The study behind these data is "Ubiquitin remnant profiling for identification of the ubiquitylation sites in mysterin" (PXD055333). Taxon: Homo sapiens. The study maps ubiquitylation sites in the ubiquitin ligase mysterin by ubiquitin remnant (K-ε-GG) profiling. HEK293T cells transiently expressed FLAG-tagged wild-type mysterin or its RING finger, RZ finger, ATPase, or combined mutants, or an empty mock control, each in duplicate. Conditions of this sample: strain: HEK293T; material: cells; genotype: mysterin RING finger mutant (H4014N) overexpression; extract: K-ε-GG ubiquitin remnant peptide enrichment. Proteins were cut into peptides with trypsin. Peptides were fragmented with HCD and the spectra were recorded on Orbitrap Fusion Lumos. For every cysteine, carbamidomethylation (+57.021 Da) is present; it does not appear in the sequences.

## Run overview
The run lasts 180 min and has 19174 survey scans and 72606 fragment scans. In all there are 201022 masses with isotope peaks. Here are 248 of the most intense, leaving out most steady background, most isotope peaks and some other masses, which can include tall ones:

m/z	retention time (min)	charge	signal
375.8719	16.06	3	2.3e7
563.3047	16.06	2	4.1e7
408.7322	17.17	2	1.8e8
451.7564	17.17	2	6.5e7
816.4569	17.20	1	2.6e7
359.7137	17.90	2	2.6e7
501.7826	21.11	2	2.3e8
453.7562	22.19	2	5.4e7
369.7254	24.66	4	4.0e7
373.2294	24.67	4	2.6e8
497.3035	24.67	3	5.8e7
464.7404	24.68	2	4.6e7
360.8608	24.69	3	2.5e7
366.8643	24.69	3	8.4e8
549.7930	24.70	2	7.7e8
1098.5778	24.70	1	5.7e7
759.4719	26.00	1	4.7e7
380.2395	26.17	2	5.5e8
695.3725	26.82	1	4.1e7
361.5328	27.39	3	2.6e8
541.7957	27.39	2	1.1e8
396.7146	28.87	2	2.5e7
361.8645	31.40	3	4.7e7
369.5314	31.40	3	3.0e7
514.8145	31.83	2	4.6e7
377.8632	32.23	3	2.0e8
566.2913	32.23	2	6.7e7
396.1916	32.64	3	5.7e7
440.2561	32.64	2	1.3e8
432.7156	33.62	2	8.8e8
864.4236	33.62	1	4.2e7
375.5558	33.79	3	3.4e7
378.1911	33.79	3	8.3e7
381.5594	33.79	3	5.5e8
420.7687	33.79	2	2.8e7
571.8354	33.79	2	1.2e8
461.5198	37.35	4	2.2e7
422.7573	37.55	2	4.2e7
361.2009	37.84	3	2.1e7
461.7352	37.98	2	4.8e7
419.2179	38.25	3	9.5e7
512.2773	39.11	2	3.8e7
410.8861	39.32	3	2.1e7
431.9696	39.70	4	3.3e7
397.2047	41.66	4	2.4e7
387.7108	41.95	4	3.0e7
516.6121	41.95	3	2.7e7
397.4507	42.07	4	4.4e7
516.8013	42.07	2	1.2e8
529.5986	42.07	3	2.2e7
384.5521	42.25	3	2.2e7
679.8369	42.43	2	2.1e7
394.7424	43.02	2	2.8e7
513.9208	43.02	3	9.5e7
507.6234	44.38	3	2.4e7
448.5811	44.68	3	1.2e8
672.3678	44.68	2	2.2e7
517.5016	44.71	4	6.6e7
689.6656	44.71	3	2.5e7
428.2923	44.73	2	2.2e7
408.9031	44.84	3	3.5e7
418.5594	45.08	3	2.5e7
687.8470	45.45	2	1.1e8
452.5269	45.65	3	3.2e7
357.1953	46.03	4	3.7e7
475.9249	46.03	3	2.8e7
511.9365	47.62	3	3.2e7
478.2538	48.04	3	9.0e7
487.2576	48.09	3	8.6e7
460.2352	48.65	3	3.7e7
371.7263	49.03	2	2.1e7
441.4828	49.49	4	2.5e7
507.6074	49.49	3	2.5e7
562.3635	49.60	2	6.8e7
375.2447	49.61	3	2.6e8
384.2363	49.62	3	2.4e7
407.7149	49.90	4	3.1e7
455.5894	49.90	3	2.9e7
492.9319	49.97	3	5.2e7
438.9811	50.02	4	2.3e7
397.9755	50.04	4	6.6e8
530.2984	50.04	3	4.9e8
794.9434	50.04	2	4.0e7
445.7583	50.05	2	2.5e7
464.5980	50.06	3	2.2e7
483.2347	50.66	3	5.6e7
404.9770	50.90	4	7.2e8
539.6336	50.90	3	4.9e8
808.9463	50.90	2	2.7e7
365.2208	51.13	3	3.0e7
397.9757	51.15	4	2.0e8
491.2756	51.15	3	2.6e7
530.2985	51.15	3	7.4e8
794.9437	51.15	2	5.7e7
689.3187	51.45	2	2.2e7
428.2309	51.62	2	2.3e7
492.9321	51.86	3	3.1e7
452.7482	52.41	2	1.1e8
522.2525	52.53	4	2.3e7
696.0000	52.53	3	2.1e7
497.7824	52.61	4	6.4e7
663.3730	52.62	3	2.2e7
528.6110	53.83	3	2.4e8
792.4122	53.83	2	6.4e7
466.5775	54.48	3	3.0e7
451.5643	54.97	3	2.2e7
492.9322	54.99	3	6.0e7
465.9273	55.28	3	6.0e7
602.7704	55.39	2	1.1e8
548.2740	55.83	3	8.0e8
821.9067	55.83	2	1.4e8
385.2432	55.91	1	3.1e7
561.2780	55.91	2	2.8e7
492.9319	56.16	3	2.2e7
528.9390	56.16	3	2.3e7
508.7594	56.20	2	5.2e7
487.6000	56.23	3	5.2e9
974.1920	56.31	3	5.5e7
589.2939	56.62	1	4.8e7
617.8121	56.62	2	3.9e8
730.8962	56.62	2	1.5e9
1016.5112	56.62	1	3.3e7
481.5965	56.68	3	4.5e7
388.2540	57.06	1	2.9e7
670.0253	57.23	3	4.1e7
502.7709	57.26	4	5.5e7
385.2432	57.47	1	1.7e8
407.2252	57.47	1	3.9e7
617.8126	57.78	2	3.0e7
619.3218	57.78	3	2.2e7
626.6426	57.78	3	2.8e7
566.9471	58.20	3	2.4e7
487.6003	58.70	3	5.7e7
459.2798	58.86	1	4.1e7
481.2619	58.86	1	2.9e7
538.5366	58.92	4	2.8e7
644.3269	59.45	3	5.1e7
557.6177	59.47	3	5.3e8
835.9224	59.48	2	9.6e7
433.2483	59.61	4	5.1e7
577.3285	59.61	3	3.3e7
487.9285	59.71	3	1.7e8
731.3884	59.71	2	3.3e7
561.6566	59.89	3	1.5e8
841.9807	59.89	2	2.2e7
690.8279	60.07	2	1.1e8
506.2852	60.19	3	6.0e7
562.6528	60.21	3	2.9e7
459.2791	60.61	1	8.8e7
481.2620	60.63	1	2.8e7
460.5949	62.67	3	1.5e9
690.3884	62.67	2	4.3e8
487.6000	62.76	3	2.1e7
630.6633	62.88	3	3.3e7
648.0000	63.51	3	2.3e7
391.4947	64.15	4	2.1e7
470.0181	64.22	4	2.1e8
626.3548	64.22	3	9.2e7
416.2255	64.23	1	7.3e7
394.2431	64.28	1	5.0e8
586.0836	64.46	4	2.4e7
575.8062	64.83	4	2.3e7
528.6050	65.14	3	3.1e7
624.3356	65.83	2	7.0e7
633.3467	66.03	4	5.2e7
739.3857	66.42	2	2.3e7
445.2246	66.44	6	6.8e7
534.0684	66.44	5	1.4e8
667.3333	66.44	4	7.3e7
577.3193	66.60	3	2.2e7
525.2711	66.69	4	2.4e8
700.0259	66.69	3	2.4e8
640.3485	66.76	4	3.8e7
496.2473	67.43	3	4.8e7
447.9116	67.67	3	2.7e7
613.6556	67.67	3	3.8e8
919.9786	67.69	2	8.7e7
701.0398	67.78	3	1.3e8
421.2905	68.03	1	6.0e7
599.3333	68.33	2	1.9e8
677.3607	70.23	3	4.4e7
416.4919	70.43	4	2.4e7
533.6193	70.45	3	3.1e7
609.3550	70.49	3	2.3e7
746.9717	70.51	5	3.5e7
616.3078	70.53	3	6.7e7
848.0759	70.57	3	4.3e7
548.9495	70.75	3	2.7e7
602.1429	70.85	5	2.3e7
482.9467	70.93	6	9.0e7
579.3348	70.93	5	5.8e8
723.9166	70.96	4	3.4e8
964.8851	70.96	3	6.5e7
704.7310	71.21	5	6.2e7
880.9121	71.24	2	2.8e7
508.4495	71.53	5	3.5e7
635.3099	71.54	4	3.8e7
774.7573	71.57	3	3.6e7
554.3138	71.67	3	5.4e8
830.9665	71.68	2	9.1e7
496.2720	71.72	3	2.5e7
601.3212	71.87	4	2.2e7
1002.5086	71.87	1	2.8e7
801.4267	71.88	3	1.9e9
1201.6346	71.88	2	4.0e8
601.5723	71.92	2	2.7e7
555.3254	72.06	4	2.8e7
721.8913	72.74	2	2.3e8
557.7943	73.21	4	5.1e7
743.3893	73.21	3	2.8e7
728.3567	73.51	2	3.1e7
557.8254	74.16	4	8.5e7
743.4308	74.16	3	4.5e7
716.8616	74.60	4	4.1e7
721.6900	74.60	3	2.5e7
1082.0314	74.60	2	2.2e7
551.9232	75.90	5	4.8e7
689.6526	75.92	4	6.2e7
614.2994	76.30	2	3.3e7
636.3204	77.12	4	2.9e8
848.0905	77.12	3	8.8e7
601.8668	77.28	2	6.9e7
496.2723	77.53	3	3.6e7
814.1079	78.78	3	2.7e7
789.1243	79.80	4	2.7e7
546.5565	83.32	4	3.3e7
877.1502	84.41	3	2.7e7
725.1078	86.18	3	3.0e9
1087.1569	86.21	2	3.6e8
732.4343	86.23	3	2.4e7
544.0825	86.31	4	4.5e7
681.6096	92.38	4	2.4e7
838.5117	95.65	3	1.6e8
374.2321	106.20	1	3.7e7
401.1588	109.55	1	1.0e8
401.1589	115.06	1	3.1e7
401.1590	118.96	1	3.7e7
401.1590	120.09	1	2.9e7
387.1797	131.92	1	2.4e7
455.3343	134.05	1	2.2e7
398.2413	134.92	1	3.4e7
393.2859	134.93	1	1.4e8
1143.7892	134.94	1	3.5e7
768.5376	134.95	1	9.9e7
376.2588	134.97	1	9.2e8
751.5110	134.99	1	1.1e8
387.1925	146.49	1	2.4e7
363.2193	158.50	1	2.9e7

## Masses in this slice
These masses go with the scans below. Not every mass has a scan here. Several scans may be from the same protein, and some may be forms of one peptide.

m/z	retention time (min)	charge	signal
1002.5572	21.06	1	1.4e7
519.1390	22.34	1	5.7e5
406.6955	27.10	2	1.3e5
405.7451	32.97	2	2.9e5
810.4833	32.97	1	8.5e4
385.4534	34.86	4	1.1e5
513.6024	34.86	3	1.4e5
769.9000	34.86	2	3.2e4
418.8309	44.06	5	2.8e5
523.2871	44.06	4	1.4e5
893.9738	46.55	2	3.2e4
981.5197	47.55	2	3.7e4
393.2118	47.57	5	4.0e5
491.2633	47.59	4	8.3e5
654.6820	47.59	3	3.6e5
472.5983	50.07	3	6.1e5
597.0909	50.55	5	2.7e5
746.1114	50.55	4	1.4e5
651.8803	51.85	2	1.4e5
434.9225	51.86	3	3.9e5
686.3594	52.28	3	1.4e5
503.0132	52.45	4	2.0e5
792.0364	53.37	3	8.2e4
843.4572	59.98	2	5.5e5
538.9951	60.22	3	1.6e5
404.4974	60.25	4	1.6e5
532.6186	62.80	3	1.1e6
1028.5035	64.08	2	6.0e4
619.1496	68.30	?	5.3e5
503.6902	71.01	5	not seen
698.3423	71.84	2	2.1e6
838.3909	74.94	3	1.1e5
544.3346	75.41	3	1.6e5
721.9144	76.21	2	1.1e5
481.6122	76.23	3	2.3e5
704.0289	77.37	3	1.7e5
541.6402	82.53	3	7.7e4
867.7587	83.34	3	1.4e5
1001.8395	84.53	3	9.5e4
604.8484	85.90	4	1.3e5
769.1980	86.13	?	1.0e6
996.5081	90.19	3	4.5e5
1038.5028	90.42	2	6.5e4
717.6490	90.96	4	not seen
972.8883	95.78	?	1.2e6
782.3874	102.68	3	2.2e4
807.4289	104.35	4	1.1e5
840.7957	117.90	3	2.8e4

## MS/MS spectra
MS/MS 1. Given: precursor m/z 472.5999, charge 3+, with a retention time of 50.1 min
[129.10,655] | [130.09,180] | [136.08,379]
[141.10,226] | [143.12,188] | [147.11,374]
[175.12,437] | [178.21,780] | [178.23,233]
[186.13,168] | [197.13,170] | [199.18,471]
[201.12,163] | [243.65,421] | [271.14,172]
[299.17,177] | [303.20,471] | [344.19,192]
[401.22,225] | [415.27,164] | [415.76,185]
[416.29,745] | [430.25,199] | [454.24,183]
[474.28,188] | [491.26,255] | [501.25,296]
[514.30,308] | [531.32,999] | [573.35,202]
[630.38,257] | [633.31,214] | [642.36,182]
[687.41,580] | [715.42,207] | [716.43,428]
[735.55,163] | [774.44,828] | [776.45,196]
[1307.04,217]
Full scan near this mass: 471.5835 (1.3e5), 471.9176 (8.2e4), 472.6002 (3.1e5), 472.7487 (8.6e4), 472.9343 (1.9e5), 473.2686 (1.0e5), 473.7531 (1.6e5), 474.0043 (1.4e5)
Candidates:
* TK[+114.0429]GLQSGVDIGVK (confidence 99%)
Identified fragments:
y_5: 531.32
y_8: 774.44
y_4: 416.29
y_1-H2O: 129.10
y_7: 687.41
y_3: 303.20
y_1: 147.11
b_4: 514.30
y_6: 630.38
b_3: 401.22
b_2: 344.19
b_5: 642.36
y_1-NH3: 130.09
internal-GLQ: 299.17

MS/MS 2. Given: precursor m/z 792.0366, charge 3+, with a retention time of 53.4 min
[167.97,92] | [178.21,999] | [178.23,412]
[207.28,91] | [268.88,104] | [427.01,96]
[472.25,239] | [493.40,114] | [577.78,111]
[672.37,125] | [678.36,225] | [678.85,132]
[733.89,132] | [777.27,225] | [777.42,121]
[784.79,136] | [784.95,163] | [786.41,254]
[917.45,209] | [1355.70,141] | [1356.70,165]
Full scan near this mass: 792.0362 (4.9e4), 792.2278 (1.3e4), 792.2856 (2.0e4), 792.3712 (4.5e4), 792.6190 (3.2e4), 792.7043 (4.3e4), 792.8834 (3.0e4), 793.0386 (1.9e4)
Candidates:
* GSETDSAQDQPVK[+114.0429]MNSLPAER (confidence 90%)
Identified fragments:
y_7: 786.41
y_4: 472.25
y_11^2+: 678.36
y_8: 917.45
y_11 13C: 1356.70
y_11: 1355.70
y_6: 672.37

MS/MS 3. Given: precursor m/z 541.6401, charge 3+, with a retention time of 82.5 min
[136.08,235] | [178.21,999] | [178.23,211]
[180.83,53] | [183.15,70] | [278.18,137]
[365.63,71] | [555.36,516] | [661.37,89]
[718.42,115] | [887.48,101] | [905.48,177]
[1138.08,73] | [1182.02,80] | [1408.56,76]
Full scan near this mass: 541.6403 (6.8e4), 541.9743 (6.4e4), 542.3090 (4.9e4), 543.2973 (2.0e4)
Candidates:
* K[+114.0429]LFGTPFYPLIGR (confidence 90%)
Identified fragments:
y_5: 555.36
immonium Y: 136.08
b_7: 905.48
y_5^2+: 278.18
y_6: 718.42
b_7-H2O: 887.48
b_5: 661.37

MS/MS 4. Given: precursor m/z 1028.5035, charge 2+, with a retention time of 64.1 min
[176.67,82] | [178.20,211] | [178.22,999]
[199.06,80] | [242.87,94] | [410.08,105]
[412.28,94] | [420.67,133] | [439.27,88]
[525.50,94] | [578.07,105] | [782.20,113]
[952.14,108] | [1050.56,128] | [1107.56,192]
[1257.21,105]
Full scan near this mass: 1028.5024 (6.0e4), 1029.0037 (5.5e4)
Candidates:
* [+42.0106]-SSTQFNK[+114.0429]GPSYGLSAEVK (confidence 60%)
Identified fragments:
y_11: 1107.56
y_10: 1050.56

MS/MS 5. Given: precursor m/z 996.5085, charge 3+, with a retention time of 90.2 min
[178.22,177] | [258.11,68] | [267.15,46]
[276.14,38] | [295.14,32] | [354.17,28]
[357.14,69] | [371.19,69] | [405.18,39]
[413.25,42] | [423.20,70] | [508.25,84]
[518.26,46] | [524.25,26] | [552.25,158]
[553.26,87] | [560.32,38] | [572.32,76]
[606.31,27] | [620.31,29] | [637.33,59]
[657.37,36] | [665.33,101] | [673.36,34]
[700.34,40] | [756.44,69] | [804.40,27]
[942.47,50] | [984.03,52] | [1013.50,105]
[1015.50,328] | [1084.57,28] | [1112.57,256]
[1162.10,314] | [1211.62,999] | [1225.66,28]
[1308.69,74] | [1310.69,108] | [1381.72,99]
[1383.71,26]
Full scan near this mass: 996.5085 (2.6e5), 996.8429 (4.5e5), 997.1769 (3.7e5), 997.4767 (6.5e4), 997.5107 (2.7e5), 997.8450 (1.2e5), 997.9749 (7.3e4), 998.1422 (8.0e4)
Candidates:
* FFQELPGSDPVFK[+114.0429]AVPVPNMTPSGVGR (confidence 90%)
Identified fragments:
y_12: 1211.62
y_10: 1015.50
y_22^2+: 1162.10
b_4: 552.25
y_13: 1310.69
b_5: 665.33
y_14: 1381.72
y_10^2+: 508.25
y_6: 572.32
b_3: 423.20
internal-QEL: 371.19
internal-PVFK[+114.0429]AV: 756.44
internal-PGSD: 357.14
internal-QE: 258.11
a_5: 637.33
y_18^2+: 984.03
a_2: 267.15
internal-FQEL: 518.26
internal-K[+114.0429]AV: 413.25
internal-FQE: 405.18
internal-VFK[+114.0429]A: 560.32
internal-FQ: 276.14
internal-PVFK[+114.0429]A: 657.37
y_7: 673.36
b_2: 295.14
y_12^2+: 606.31
y_8: 804.40
a_4: 524.25

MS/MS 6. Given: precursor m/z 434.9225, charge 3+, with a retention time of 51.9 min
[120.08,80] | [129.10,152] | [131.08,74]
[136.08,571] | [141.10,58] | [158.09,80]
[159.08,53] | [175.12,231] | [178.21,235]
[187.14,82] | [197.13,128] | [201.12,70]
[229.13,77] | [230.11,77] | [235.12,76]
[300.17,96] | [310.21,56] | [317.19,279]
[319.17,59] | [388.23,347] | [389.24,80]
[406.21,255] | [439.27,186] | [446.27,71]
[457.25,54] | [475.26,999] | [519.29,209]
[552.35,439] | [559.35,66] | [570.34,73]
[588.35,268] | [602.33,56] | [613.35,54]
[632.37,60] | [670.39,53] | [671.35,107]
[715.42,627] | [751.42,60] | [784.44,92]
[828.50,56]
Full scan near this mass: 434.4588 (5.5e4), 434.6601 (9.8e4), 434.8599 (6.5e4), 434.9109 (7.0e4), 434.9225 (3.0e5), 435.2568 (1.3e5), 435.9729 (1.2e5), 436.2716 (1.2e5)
Candidates:
* K[+114.0429]PVIYLSAAAR (confidence 99%)
Identified fragments:
y_5: 475.26
b_5: 715.42
immonium Y: 136.08
b_4: 552.35
y_4: 388.23
y_3: 317.19
y_6: 588.35
y_1: 175.12
b_3: 439.27
internal-PV: 197.13
y_3-NH3: 300.17
y_1-NH3: 158.09
y_2-NH3: 229.13
internal-SAA: 230.11
internal-SA-CO: 131.08
y_6-H2O: 570.34
internal-LS: 201.12
internal-PVI: 310.21
b_6: 828.50
y_5-H2O: 457.25
internal-SA: 159.08

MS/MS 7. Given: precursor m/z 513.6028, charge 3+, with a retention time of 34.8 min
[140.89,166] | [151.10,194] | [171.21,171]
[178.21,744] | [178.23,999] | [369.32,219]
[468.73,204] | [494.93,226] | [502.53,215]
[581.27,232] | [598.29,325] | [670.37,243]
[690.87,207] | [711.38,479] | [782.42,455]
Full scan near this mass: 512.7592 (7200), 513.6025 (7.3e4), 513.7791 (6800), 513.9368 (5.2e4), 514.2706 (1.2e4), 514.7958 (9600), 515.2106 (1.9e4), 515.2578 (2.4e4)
Candidates:
* SAK[+114.0429]EQVALQEGHK (confidence 90%)
Identified fragments:
y_6: 711.38
y_7: 782.42
y_5: 598.29
y_5-NH3: 581.27
y_11^2+: 690.87

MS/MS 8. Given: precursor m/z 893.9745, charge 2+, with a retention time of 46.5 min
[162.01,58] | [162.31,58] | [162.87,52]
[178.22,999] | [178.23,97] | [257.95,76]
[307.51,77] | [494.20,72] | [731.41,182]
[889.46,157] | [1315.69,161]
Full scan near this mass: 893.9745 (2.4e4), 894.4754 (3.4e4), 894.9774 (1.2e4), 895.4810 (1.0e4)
Candidates:
* ASAK[+114.0429]AQNLSAPITSASR (confidence 60%)
Identified fragments:
y_7: 731.41
y_13: 1315.69
y_9: 889.46

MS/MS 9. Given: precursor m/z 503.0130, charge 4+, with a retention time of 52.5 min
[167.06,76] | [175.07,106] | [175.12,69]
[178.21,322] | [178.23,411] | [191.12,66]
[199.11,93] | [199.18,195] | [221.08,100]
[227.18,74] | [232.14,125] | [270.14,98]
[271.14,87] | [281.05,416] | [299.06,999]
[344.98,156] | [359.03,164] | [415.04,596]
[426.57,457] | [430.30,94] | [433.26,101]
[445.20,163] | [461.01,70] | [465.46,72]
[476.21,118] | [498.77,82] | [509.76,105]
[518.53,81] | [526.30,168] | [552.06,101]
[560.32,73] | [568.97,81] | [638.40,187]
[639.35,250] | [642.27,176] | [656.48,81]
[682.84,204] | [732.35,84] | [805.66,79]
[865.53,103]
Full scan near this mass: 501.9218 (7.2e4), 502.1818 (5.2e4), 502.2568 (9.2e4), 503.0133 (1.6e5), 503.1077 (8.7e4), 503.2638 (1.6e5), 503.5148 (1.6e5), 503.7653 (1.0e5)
Candidates:
* SSLK[+114.0429]SDPEGENIHAGLLK (confidence 90%)
Identified fragments:
y_12^3+: 426.57
y_12^2+: 639.35
y_6: 638.40
y_10^2+: 526.30
internal-K[+114.0429]SD: 445.20
b_2: 175.07
y_8: 865.53
y_8^2+: 433.26
b_3-H2O: 270.14
y_4: 430.30
b_6: 732.35
parent-NH3^4+: 498.77

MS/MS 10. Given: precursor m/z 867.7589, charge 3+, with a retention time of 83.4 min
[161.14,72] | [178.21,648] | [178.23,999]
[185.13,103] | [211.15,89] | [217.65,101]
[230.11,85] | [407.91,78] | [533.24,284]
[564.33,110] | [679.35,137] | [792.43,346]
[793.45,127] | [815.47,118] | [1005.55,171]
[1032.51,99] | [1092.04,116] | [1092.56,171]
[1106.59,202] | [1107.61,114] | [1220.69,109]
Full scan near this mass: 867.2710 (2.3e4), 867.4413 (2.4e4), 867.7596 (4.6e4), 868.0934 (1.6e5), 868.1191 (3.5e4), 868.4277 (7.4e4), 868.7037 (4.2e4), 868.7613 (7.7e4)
Candidates:
* ALTQACGYSEAETLTNVLDFK[+114.0429]R (confidence 90%)
Identified fragments:
y_5: 792.43
y_8: 1106.59
y_7: 1005.55
y_4: 679.35
y_3: 564.33
b_2: 185.13

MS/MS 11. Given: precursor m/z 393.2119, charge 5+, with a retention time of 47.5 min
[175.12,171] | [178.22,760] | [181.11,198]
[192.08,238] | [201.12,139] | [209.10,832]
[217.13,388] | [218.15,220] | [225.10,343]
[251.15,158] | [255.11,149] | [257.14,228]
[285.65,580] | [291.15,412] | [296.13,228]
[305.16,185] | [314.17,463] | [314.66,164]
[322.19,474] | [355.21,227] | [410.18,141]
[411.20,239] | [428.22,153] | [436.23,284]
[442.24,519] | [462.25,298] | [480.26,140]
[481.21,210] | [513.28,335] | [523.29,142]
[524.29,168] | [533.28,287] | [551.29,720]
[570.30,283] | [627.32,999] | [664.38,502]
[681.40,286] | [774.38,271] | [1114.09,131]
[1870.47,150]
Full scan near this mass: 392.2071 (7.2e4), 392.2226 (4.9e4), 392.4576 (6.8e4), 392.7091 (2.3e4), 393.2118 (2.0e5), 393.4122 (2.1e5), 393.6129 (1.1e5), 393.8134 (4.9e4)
Candidates:
* AHLGTALK[+114.0429]ANPFGGASHAK (confidence 99%)
Identified fragments:
y_7: 627.32
b_2: 209.10
b_6: 551.29
y_6^2+: 285.65
y_4: 442.24
b_7: 664.38
b_3: 322.19
y_7^2+: 314.17
y_9^3+: 291.15
internal-SH: 225.10
y_5: 513.28
b_5-H2O: 462.25
b_6-H2O: 533.28
y_9^2+: 436.23
y_6: 570.30
y_8: 774.38
internal-ASH: 296.13
y_5^2+: 257.14
y_3: 355.21
y_2: 218.15
a_2: 181.11
y_7-H2O^2+: 305.16
internal-HL: 251.15
b_5: 480.26
y_2-NH3: 201.12

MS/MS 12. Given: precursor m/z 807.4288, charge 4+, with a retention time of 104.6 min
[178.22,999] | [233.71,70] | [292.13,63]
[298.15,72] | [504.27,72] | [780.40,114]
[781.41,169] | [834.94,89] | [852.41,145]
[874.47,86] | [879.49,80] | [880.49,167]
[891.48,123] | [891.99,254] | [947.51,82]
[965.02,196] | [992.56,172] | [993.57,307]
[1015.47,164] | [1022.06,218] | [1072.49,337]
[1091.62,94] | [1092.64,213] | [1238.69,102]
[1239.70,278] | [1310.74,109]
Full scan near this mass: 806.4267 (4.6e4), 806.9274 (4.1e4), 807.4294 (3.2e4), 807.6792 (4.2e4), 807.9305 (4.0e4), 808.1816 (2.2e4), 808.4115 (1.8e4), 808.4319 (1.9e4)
Candidates: unassigned

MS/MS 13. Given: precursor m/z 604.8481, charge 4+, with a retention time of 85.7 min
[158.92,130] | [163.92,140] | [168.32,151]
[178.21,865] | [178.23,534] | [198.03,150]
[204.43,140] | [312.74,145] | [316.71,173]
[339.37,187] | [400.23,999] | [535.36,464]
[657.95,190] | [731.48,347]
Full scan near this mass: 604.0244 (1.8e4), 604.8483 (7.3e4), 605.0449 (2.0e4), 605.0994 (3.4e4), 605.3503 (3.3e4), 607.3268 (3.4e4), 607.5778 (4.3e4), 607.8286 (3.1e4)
Candidates:
* KPPVIPVLQEIFDGK[+114.0429]QIPQR (confidence 60%)
Identified fragments:
y_3: 400.23
b_5: 535.36
b_7: 731.48
b_6^2+: 316.71

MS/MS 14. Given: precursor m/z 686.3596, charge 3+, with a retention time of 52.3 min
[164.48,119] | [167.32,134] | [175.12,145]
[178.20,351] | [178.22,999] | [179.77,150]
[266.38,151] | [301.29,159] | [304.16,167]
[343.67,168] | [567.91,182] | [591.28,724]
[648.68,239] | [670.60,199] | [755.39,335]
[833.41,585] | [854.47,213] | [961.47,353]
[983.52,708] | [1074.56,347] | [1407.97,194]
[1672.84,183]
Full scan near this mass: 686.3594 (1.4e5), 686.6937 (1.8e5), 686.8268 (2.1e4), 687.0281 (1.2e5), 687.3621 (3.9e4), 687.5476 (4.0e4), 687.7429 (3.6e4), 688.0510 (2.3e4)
Candidates:
* KGIQEAQVELQK[+114.0429]ASEER (confidence 90%)
Identified fragments:
y_5: 591.28
b_9: 983.52
y_6: 833.41
y_7: 961.47
y_8: 1074.56
b_8: 854.47
y_2: 304.16
y_1: 175.12

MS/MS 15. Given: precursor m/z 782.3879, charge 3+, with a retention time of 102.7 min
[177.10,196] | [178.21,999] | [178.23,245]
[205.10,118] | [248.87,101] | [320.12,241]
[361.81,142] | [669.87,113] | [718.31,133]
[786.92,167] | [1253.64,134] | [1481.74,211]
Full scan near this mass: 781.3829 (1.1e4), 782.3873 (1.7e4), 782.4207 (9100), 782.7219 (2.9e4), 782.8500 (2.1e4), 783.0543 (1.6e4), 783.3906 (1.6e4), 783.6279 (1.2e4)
Candidates:
* GFDVFNALDLMENK[+114.0429]TFLEK (confidence 55%)
Identified fragments:
b_3: 320.12
y_11: 1481.74
a_2: 177.10
y_9: 1253.64
b_2: 205.10

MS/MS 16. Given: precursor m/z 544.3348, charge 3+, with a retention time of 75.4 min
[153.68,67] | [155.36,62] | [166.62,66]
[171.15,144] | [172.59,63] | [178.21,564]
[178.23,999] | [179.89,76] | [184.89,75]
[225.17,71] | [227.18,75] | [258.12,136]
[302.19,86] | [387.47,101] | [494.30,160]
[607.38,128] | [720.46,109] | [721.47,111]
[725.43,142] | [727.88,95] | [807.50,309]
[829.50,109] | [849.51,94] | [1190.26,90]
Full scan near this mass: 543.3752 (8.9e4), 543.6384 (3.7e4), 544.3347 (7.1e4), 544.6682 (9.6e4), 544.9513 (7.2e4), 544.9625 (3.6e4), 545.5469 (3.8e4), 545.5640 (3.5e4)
Candidates:
* VVK[+114.0429]VANVSLLALYK (confidence 90%)
Identified fragments:
y_7: 807.50
y_4: 494.30
a_2: 171.15
b_6: 725.43
y_5: 607.38
y_6: 720.46

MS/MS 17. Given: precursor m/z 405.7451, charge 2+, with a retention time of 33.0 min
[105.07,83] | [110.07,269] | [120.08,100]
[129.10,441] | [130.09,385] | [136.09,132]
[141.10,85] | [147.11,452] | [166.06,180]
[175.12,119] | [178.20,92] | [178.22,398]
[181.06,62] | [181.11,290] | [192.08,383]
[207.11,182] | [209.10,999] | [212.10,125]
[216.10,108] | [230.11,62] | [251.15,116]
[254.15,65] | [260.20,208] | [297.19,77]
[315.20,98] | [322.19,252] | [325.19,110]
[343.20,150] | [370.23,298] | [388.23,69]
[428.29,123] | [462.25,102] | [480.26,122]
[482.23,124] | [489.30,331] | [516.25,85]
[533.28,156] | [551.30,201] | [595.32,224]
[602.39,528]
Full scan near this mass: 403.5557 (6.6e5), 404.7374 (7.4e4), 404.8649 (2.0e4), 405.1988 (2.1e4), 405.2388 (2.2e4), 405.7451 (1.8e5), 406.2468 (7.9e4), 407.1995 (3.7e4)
Compared with scan 11, the neutral mass is about 1151.55 Da lighter. Shared peaks include that scan's b_2, b_3, b_5 and b_6.
Candidates:
* AHLGTALK (confidence 99%)
Identified fragments:
b_2: 209.10
y_6: 602.39
y_1: 147.11
y_1-H2O: 129.10
y_1-NH3: 130.09
y_5: 489.30
y_7^2+: 370.23
a_2: 181.11
immonium H: 110.07
b_3: 322.19
y_2: 260.20
b_6: 551.30
b_6-H2O: 533.28
internal-LGTA: 343.20
internal-GTA-H2O: 212.10
b_5: 480.26
internal-HL: 251.15
b_5-H2O: 462.25
internal-GTA: 230.11

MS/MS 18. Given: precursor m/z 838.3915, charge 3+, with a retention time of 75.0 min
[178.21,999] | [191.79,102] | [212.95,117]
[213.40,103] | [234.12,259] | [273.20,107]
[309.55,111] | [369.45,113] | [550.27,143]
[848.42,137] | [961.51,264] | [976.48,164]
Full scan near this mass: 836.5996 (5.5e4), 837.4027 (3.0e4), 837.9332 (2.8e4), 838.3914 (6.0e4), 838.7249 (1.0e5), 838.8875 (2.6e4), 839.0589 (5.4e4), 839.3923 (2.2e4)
Candidates:
* NFDDATMK[+114.0429]AGQCVIGLQMGTNK (confidence 60%)
Identified fragments:
y_9: 961.51
a_2: 234.12
y_5: 550.27
y_8: 848.42

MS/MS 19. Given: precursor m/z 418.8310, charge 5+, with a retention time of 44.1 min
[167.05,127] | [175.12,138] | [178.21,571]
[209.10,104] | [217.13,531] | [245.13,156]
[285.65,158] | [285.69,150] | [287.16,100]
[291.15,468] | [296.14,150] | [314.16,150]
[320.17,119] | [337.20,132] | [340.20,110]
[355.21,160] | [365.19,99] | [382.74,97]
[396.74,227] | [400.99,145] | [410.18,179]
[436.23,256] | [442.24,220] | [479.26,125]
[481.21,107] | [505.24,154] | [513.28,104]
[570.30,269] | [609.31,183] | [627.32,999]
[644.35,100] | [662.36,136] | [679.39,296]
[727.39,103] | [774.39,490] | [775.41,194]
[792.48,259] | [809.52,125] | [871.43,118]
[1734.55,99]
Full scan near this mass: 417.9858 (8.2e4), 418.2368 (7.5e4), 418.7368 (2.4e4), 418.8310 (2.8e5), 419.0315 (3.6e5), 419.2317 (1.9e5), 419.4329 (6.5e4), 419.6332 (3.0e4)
Compared with scan 11, this peptide measures about 128.10 Da heavier. The peaks in common include that scan's y_5, y_6, y_6^2+, y_7, y_7^2+, y_8, y_9^2+ and y_9^3+. Shifted by that mass: scan 11's b_2 to 337.20 (b_3 here), b_6 to 679.39 (b_7 here), b_7 to 792.48 (b_8 here).
Candidates:
* KAHLGTALK[+114.0429]ANPFGGASHAK (confidence 99%)
Identified fragments:
y_7: 627.32
b_4-NH3^2+: 217.13
y_8: 774.39
y_9^3+: 291.15
b_7: 679.39
y_6: 570.30
b_8: 792.48
y_9^2+: 436.23
b_8^2+: 396.74
y_4: 442.24
y_7-H2O: 609.31
y_3: 355.21
y_6^2+: 285.65
internal-PF: 245.13
y_7^2+: 314.16
internal-ASH: 296.14
b_7-NH3: 662.36
b_3: 337.20
b_3-NH3: 320.17
y_9: 871.43
b_7^2+: 340.20
internal-AH: 209.10
y_5: 513.28

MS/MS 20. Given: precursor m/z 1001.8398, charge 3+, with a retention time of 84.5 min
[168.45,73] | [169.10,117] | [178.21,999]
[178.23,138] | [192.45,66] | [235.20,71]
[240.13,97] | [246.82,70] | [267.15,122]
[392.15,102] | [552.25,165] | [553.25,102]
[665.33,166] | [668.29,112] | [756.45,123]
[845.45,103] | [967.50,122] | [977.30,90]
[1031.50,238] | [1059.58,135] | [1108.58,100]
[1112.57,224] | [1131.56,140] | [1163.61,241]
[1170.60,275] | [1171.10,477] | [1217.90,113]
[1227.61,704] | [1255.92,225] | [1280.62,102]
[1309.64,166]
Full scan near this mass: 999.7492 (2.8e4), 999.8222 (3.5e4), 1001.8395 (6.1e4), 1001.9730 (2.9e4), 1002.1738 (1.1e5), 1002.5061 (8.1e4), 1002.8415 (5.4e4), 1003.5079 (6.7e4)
Compared with scan 5, the neutral mass is about 15.99 Da heavier. Shared peaks include scan 5's b_4 and b_5. Shifted by that mass: scan 5's y_10 to 1031.50, y_12 to 1227.61.
Candidates:
* FFQELPGSDPVFK[+114.0429]AVPVPNM[+15.9949]TPSGVGR (confidence 60%)
Identified fragments:
y_12: 1227.61
y_12-CH4SO: 1163.61
y_10: 1031.50
y_11-H2O: 1112.57
y_13-NH3: 1309.64
b_5: 665.33
b_4: 552.25
a_2: 267.15

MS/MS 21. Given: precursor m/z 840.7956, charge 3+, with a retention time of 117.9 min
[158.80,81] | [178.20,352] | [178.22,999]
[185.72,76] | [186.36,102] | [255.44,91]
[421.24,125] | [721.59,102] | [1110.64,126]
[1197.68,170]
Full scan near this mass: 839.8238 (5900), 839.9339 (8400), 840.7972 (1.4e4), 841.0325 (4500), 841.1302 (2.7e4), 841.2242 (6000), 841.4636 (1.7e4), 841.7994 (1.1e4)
Candidates:
* [-17.0265]-QIPVVGSVLNWFSPVQALQK[+114.0429]GR (confidence 60%)
Identified fragments:
y_10: 1197.68
y_9: 1110.64
b_4: 421.24

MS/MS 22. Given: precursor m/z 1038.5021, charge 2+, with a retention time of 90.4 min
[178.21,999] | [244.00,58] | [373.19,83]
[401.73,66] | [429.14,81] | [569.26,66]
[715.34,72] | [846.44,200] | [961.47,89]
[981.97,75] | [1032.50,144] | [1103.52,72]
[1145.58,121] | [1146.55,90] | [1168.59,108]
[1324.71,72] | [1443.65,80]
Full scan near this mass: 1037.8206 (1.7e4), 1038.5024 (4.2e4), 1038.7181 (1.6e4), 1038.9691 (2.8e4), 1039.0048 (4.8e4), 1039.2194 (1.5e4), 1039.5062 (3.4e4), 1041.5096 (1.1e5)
Candidates:
* [+42.0106]-MDASLEK[+114.0429]IADPTLAEMGK (confidence 60%)
Identified fragments:
y_8: 846.44
y_10: 1032.50
y_11: 1145.58
y_9: 961.47
b_4-H2O: 429.14

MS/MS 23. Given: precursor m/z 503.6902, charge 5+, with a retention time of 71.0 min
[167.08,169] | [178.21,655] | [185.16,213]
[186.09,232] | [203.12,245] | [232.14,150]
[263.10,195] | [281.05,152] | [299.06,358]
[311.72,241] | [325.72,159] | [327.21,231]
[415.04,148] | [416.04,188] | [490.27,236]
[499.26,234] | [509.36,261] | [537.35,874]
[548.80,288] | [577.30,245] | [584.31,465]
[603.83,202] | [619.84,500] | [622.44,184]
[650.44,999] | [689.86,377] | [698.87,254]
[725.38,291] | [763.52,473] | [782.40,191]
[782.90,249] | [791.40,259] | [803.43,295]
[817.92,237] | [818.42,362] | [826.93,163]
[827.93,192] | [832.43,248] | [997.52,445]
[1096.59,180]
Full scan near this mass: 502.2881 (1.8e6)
Candidates:
* GRLPLLLVANAGTAAVGHTDK[+114.0429]IGR (confidence 99%)
Identified fragments:
b_6: 650.44
b_5: 537.35
y_11^2+: 619.84
b_7: 763.52
y_10^2+: 584.31
y_8: 997.52
y_13-H2O^2+: 689.86
y_16-NH3^2+: 818.42
y_6: 803.43
y_14-H2O^2+: 725.38
y_9^2+: 548.80
a_5: 509.36
y_15^2+: 791.40
y_13^2+: 698.87
y_15-NH3^2+: 782.90
y_16-H2O^2+: 817.92
y_8^2+: 499.26
internal-AN: 186.09
b_3: 327.21
y_15-H2O^2+: 782.40
a_6: 622.44
y_9: 1096.59
y_16^2+: 826.93
b_6^2+: 325.72
y_2: 232.14

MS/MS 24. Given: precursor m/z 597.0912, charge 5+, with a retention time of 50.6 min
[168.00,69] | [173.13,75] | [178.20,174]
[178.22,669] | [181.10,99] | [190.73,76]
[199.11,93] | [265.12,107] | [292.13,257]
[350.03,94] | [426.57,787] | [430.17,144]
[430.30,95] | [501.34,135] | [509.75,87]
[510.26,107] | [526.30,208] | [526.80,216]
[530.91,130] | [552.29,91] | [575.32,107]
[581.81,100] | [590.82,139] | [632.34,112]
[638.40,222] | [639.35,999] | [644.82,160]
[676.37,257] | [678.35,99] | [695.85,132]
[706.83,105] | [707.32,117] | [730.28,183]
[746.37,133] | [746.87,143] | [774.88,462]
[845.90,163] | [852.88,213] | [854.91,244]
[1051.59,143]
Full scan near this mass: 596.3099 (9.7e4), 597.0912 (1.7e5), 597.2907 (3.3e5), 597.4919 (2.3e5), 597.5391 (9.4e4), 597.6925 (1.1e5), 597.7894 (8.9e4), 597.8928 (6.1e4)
Candidates:
* YEHANDDKSSLK[+114.0429]SDPEGENIHAGLLK (confidence 45%)
* YEHANDDK[+114.0429]SSLKSDPEGENIHAGLLK (confidence 45%)
These differ only in where the modification sits.
Identified fragments under the best match:
y_12^2+: 639.35
y_12^3+: 426.57
y_6: 638.40
y_10^2+ 13C: 526.80
b_14^2+: 852.88
y_10^2+: 526.30
b_6: 730.28
b_3: 430.17
y_10: 1051.59
y_11^2+: 590.82
y_5: 501.34
a_2: 265.12
y_11-H2O^2+: 581.81
y_4: 430.30

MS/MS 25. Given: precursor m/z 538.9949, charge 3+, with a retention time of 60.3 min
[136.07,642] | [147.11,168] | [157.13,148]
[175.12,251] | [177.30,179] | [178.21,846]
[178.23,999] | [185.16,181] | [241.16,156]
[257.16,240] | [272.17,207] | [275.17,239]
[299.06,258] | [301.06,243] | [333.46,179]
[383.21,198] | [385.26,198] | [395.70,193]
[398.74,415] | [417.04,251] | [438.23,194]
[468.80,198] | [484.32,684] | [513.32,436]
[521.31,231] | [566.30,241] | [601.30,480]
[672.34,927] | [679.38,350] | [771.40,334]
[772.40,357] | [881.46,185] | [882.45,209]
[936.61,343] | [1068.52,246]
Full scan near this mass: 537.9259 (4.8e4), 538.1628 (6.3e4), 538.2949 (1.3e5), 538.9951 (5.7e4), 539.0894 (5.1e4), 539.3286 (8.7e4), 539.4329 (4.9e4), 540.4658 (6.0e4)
Candidates:
* IVTHDIPIK[+114.0429]VIPR (confidence 99%)
Identified fragments:
y_4: 484.32
b_6: 679.38
y_7: 936.61
y_1: 175.12
b_5: 566.30
y_2: 272.17
y_7^2+: 468.80
y_3: 385.26
a_2: 185.16

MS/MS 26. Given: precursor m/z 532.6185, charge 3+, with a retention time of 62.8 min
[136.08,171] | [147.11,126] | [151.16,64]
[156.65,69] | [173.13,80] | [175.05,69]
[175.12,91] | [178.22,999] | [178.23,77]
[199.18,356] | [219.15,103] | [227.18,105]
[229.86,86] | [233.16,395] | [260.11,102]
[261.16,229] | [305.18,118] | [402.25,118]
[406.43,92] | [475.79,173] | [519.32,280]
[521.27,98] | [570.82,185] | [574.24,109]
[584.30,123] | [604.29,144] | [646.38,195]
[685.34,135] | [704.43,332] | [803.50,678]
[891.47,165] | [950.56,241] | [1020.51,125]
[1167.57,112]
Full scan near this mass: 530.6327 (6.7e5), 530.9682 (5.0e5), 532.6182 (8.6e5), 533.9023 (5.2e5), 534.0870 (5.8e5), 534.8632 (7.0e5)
Candidates:
* LLTTFEK[+114.0429]QWTSK (confidence 95%)
Identified fragments:
a_2: 199.18
y_6: 891.47
y_10^2+: 685.34
y_1: 147.11
y_7: 1020.51
y_8^2+: 584.30
y_8: 1167.57
b_2: 227.18
y_4: 521.27

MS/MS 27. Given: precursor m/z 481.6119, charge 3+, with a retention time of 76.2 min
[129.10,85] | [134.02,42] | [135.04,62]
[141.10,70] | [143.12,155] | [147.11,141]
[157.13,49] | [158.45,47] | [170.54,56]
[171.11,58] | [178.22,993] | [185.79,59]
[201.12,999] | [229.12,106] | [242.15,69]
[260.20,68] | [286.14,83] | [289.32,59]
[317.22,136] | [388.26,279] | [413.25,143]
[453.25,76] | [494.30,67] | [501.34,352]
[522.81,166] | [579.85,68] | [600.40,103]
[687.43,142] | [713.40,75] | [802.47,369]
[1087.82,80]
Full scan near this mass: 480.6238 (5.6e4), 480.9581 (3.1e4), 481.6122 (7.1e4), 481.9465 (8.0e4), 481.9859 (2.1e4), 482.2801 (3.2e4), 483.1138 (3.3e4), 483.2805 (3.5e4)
Candidates:
* DLGLK[+114.0429]DSVLAGLK (confidence 99%)
Identified fragments:
a_2: 201.12
y_8: 802.47
y_5: 501.34
y_4: 388.26
y_9^2+: 522.81
internal-LG-CO: 143.12
internal-GLK[+114.0429]: 413.25
y_7: 687.43
y_1: 147.11
y_3: 317.22
b_2: 229.12
y_6: 600.40
y_1-H2O: 129.10
b_3: 286.14
internal-LAG: 242.15
y_2: 260.20
internal-LG: 171.11

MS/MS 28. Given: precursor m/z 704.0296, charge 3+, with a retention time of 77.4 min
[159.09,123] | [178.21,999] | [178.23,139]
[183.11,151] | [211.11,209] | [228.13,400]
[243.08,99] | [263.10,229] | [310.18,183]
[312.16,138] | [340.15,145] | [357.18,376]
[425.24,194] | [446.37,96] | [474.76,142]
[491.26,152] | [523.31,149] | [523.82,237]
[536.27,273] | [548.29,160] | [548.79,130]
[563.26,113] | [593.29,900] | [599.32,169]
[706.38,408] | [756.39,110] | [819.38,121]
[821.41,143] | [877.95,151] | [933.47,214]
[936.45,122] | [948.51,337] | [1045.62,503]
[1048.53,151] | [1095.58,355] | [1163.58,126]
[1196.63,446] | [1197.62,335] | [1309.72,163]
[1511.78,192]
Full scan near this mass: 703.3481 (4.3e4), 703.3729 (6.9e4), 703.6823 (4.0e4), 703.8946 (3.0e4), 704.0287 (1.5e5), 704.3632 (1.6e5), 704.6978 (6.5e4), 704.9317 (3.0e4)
Candidates:
* LNELESDLTFK[+114.0429]IGPEYK (confidence 99%)
Identified fragments:
y_5: 593.29
y_9: 1196.63
y_6: 706.38
b_2: 228.13
b_3: 357.18
y_8: 1095.58
y_7: 948.51
y_4: 536.27
y_15-NH3^2+: 933.47
b_2-NH3: 211.11
y_12: 1511.78
y_2: 310.18
y_10: 1309.72
y_8^2+: 548.29
internal-TFK[+114.0429]: 491.26
b_3-NH3: 340.15
y_7^2+: 474.76
y_12^2+: 756.39

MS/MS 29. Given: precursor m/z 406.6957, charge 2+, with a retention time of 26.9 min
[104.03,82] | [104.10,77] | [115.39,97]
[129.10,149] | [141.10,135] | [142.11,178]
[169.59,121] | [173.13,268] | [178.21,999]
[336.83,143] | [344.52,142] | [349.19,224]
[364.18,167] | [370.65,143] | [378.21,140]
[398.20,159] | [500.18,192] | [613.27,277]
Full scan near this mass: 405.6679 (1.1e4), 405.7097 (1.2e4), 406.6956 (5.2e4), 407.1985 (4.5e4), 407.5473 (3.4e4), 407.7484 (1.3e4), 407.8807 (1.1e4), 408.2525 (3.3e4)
Candidates: no peptide assigned

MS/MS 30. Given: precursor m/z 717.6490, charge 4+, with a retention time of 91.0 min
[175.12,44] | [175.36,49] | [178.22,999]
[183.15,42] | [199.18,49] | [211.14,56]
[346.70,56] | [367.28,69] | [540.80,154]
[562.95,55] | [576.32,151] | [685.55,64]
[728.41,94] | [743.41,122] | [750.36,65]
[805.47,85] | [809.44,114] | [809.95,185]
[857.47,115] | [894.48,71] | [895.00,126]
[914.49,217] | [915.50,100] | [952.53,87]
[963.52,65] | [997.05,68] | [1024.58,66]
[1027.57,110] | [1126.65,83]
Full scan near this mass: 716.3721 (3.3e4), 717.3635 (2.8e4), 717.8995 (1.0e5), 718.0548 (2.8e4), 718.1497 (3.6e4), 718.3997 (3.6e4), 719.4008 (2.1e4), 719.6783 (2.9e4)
Candidates:
* RVHLEGIFQAVYTAGVVLPKPVGTCR (confidence 90%)
Identified fragments:
y_8: 914.49
y_15^2+ 13C: 809.95
b_9^2+: 540.80
b_10^2+: 576.32
y_15^2+: 809.44
y_9: 1027.57
b_8: 952.53
b_7: 805.47
y_10: 1126.65
b_6^2+: 346.70
y_1: 175.12

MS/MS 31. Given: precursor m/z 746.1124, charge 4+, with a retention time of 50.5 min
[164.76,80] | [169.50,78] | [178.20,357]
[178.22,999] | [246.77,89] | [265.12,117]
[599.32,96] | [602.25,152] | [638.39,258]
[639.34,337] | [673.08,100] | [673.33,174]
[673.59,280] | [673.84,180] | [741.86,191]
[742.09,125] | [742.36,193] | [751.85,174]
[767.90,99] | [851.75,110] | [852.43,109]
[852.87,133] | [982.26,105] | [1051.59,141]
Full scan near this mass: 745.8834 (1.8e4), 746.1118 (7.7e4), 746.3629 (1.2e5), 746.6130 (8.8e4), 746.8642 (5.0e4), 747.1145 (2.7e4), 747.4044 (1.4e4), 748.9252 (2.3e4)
Candidates:
* YEHANDDKSSLK[+114.0429]SDPEGENIHAGLLK (confidence 40%)
* YEHANDDK[+114.0429]SSLKSDPEGENIHAGLLK (confidence 20%)
These differ only in where the modification sits.
Identified fragments under the best match:
y_12^2+: 639.34
y_24^4+ 13C2: 673.59
y_6: 638.39
parent-NH3^4+: 741.86
y_24^4+ 13C3: 673.84
y_24^4+ 13C: 673.33
b_12^2+: 751.85
y_10: 1051.59
b_14^2+: 852.87
a_2: 265.12
y_15-H2O^2+: 852.43
y_24^4+: 673.08

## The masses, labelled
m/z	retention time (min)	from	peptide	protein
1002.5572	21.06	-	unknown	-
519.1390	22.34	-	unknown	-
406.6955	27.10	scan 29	unknown	-
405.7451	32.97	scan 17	AHLGTALK	RPS23
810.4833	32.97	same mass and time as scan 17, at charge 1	AHLGTALK	RPS23
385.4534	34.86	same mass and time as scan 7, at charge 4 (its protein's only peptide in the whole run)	SAK[+114.0429]EQVALQEGHK	SLC43A2 (rests on one peptide)
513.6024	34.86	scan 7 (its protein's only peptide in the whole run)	SAK[+114.0429]EQVALQEGHK	SLC43A2 (rests on one peptide)
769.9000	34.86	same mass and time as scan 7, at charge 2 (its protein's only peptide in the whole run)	SAK[+114.0429]EQVALQEGHK	SLC43A2 (rests on one peptide)
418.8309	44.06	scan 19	KAHLGTALK[+114.0429]ANPFGGASHAK	RPS23
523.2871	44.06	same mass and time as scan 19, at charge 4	KAHLGTALK[+114.0429]ANPFGGASHAK	RPS23
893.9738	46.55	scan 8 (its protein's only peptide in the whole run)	ASAK[+114.0429]AQNLSAPITSASR (uncertain)	ATAT1, if the peptide is right (rests on one peptide)
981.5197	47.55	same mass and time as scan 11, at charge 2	AHLGTALK[+114.0429]ANPFGGASHAK	RPS23
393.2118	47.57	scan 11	AHLGTALK[+114.0429]ANPFGGASHAK	RPS23
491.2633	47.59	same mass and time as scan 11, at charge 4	AHLGTALK[+114.0429]ANPFGGASHAK	RPS23
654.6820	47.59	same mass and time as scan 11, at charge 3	AHLGTALK[+114.0429]ANPFGGASHAK	RPS23
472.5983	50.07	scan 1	TK[+114.0429]GLQSGVDIGVK	CNN2
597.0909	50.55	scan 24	YEHANDDKSSLK[+114.0429]SDPEGENIHAGLLK (site uncertain)	PDXDC1
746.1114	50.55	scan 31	YEHANDDKSSLK[+114.0429]SDPEGENIHAGLLK (only a guess)	PDXDC1, if the peptide is right
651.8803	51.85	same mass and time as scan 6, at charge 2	K[+114.0429]PVIYLSAAAR	PDXDC1 (or a close relative)
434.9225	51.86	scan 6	K[+114.0429]PVIYLSAAAR	PDXDC1 (or a close relative)
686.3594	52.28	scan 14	KGIQEAQVELQK[+114.0429]ASEER	PDXDC1
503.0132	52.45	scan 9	SSLK[+114.0429]SDPEGENIHAGLLK	PDXDC1
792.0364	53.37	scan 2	GSETDSAQDQPVK[+114.0429]MNSLPAER	NMT1
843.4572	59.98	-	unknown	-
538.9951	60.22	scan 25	IVTHDIPIK[+114.0429]VIPR	HUS1
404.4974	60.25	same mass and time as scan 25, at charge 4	IVTHDIPIK[+114.0429]VIPR	HUS1
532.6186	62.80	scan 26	LLTTFEK[+114.0429]QWTSK	TUT4
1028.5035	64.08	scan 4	[+42.0106]-SSTQFNK[+114.0429]GPSYGLSAEVK (uncertain)	CNN2, if the peptide is right
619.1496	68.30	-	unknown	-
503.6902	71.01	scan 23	GRLPLLLVANAGTAAVGHTDK[+114.0429]IGR	PDXDC1 (or a close relative)
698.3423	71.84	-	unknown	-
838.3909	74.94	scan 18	NFDDATMK[+114.0429]AGQCVIGLQMGTNK (uncertain)	CNN2, if the peptide is right
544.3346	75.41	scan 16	VVK[+114.0429]VANVSLLALYK	RPS23
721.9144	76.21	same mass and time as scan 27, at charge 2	DLGLK[+114.0429]DSVLAGLK	METTL13
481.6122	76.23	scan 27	DLGLK[+114.0429]DSVLAGLK	METTL13
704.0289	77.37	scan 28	LNELESDLTFK[+114.0429]IGPEYK	PDXDC1
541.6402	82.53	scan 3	K[+114.0429]LFGTPFYPLIGR	TUT4
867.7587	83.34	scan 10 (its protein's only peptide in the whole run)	ALTQACGYSEAETLTNVLDFK[+114.0429]R	DIP2A (rests on one peptide)
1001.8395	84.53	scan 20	FFQELPGSDPVFK[+114.0429]AVPVPNM[+15.9949]TPSGVGR (uncertain)	PDXDC1, if the peptide is right
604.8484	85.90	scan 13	KPPVIPVLQEIFDGK[+114.0429]QIPQR (uncertain)	TUT4, if the peptide is right
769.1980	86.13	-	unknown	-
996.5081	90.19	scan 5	FFQELPGSDPVFK[+114.0429]AVPVPNMTPSGVGR	PDXDC1
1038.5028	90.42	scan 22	[+42.0106]-MDASLEK[+114.0429]IADPTLAEMGK (uncertain)	PDXDC1 (or a close relative), if the peptide is right
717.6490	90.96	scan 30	RVHLEGIFQAVYTAGVVLPKPVGTCR	NMT1
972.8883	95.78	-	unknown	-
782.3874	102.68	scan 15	GFDVFNALDLMENK[+114.0429]TFLEK (uncertain)	NMT1 (or a close relative), if the peptide is right
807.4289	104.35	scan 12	unknown	-
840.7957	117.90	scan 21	[-17.0265]-QIPVVGSVLNWFSPVQALQK[+114.0429]GR (uncertain)	PDXDC1, if the peptide is right

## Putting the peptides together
- Scans 2 and 30: 2 peptides of Glycylpeptide N-tetradecanoyltransferase 1 (NMT1, P30419). These scans cover residues 68-88 and 270-295 of its 496 residues. Scan 15 may belong here too.
- Scans 3 and 26: 2 peptides of Terminal uridylyltransferase 4 (TUT4, Q5TAX3). These scans cover residues 1214-1225 and 1260-1272 of its 1644 residues. Scan 13 may belong here too.
- Scans 5, 6, 9, 14, 23, 24 and 28: 7 peptides of Pyridoxal-dependent decarboxylase domain-containing protein 1 (PDXDC1, Q6P996). These scans cover residues 173-183, 232-255, 394-420, 525-550, 552-568 and 615-631 of its 788 residues. 2 of the peptides could also come from a close relative. Scans 20, 21, 22 and 31 may belong here too.
- Scans 11, 16, 17 and 19: 4 peptides of Small ribosomal subunit protein uS12 (RPS23, P62266). These scans cover residues 29-48 and 122-135 of its 143 residues.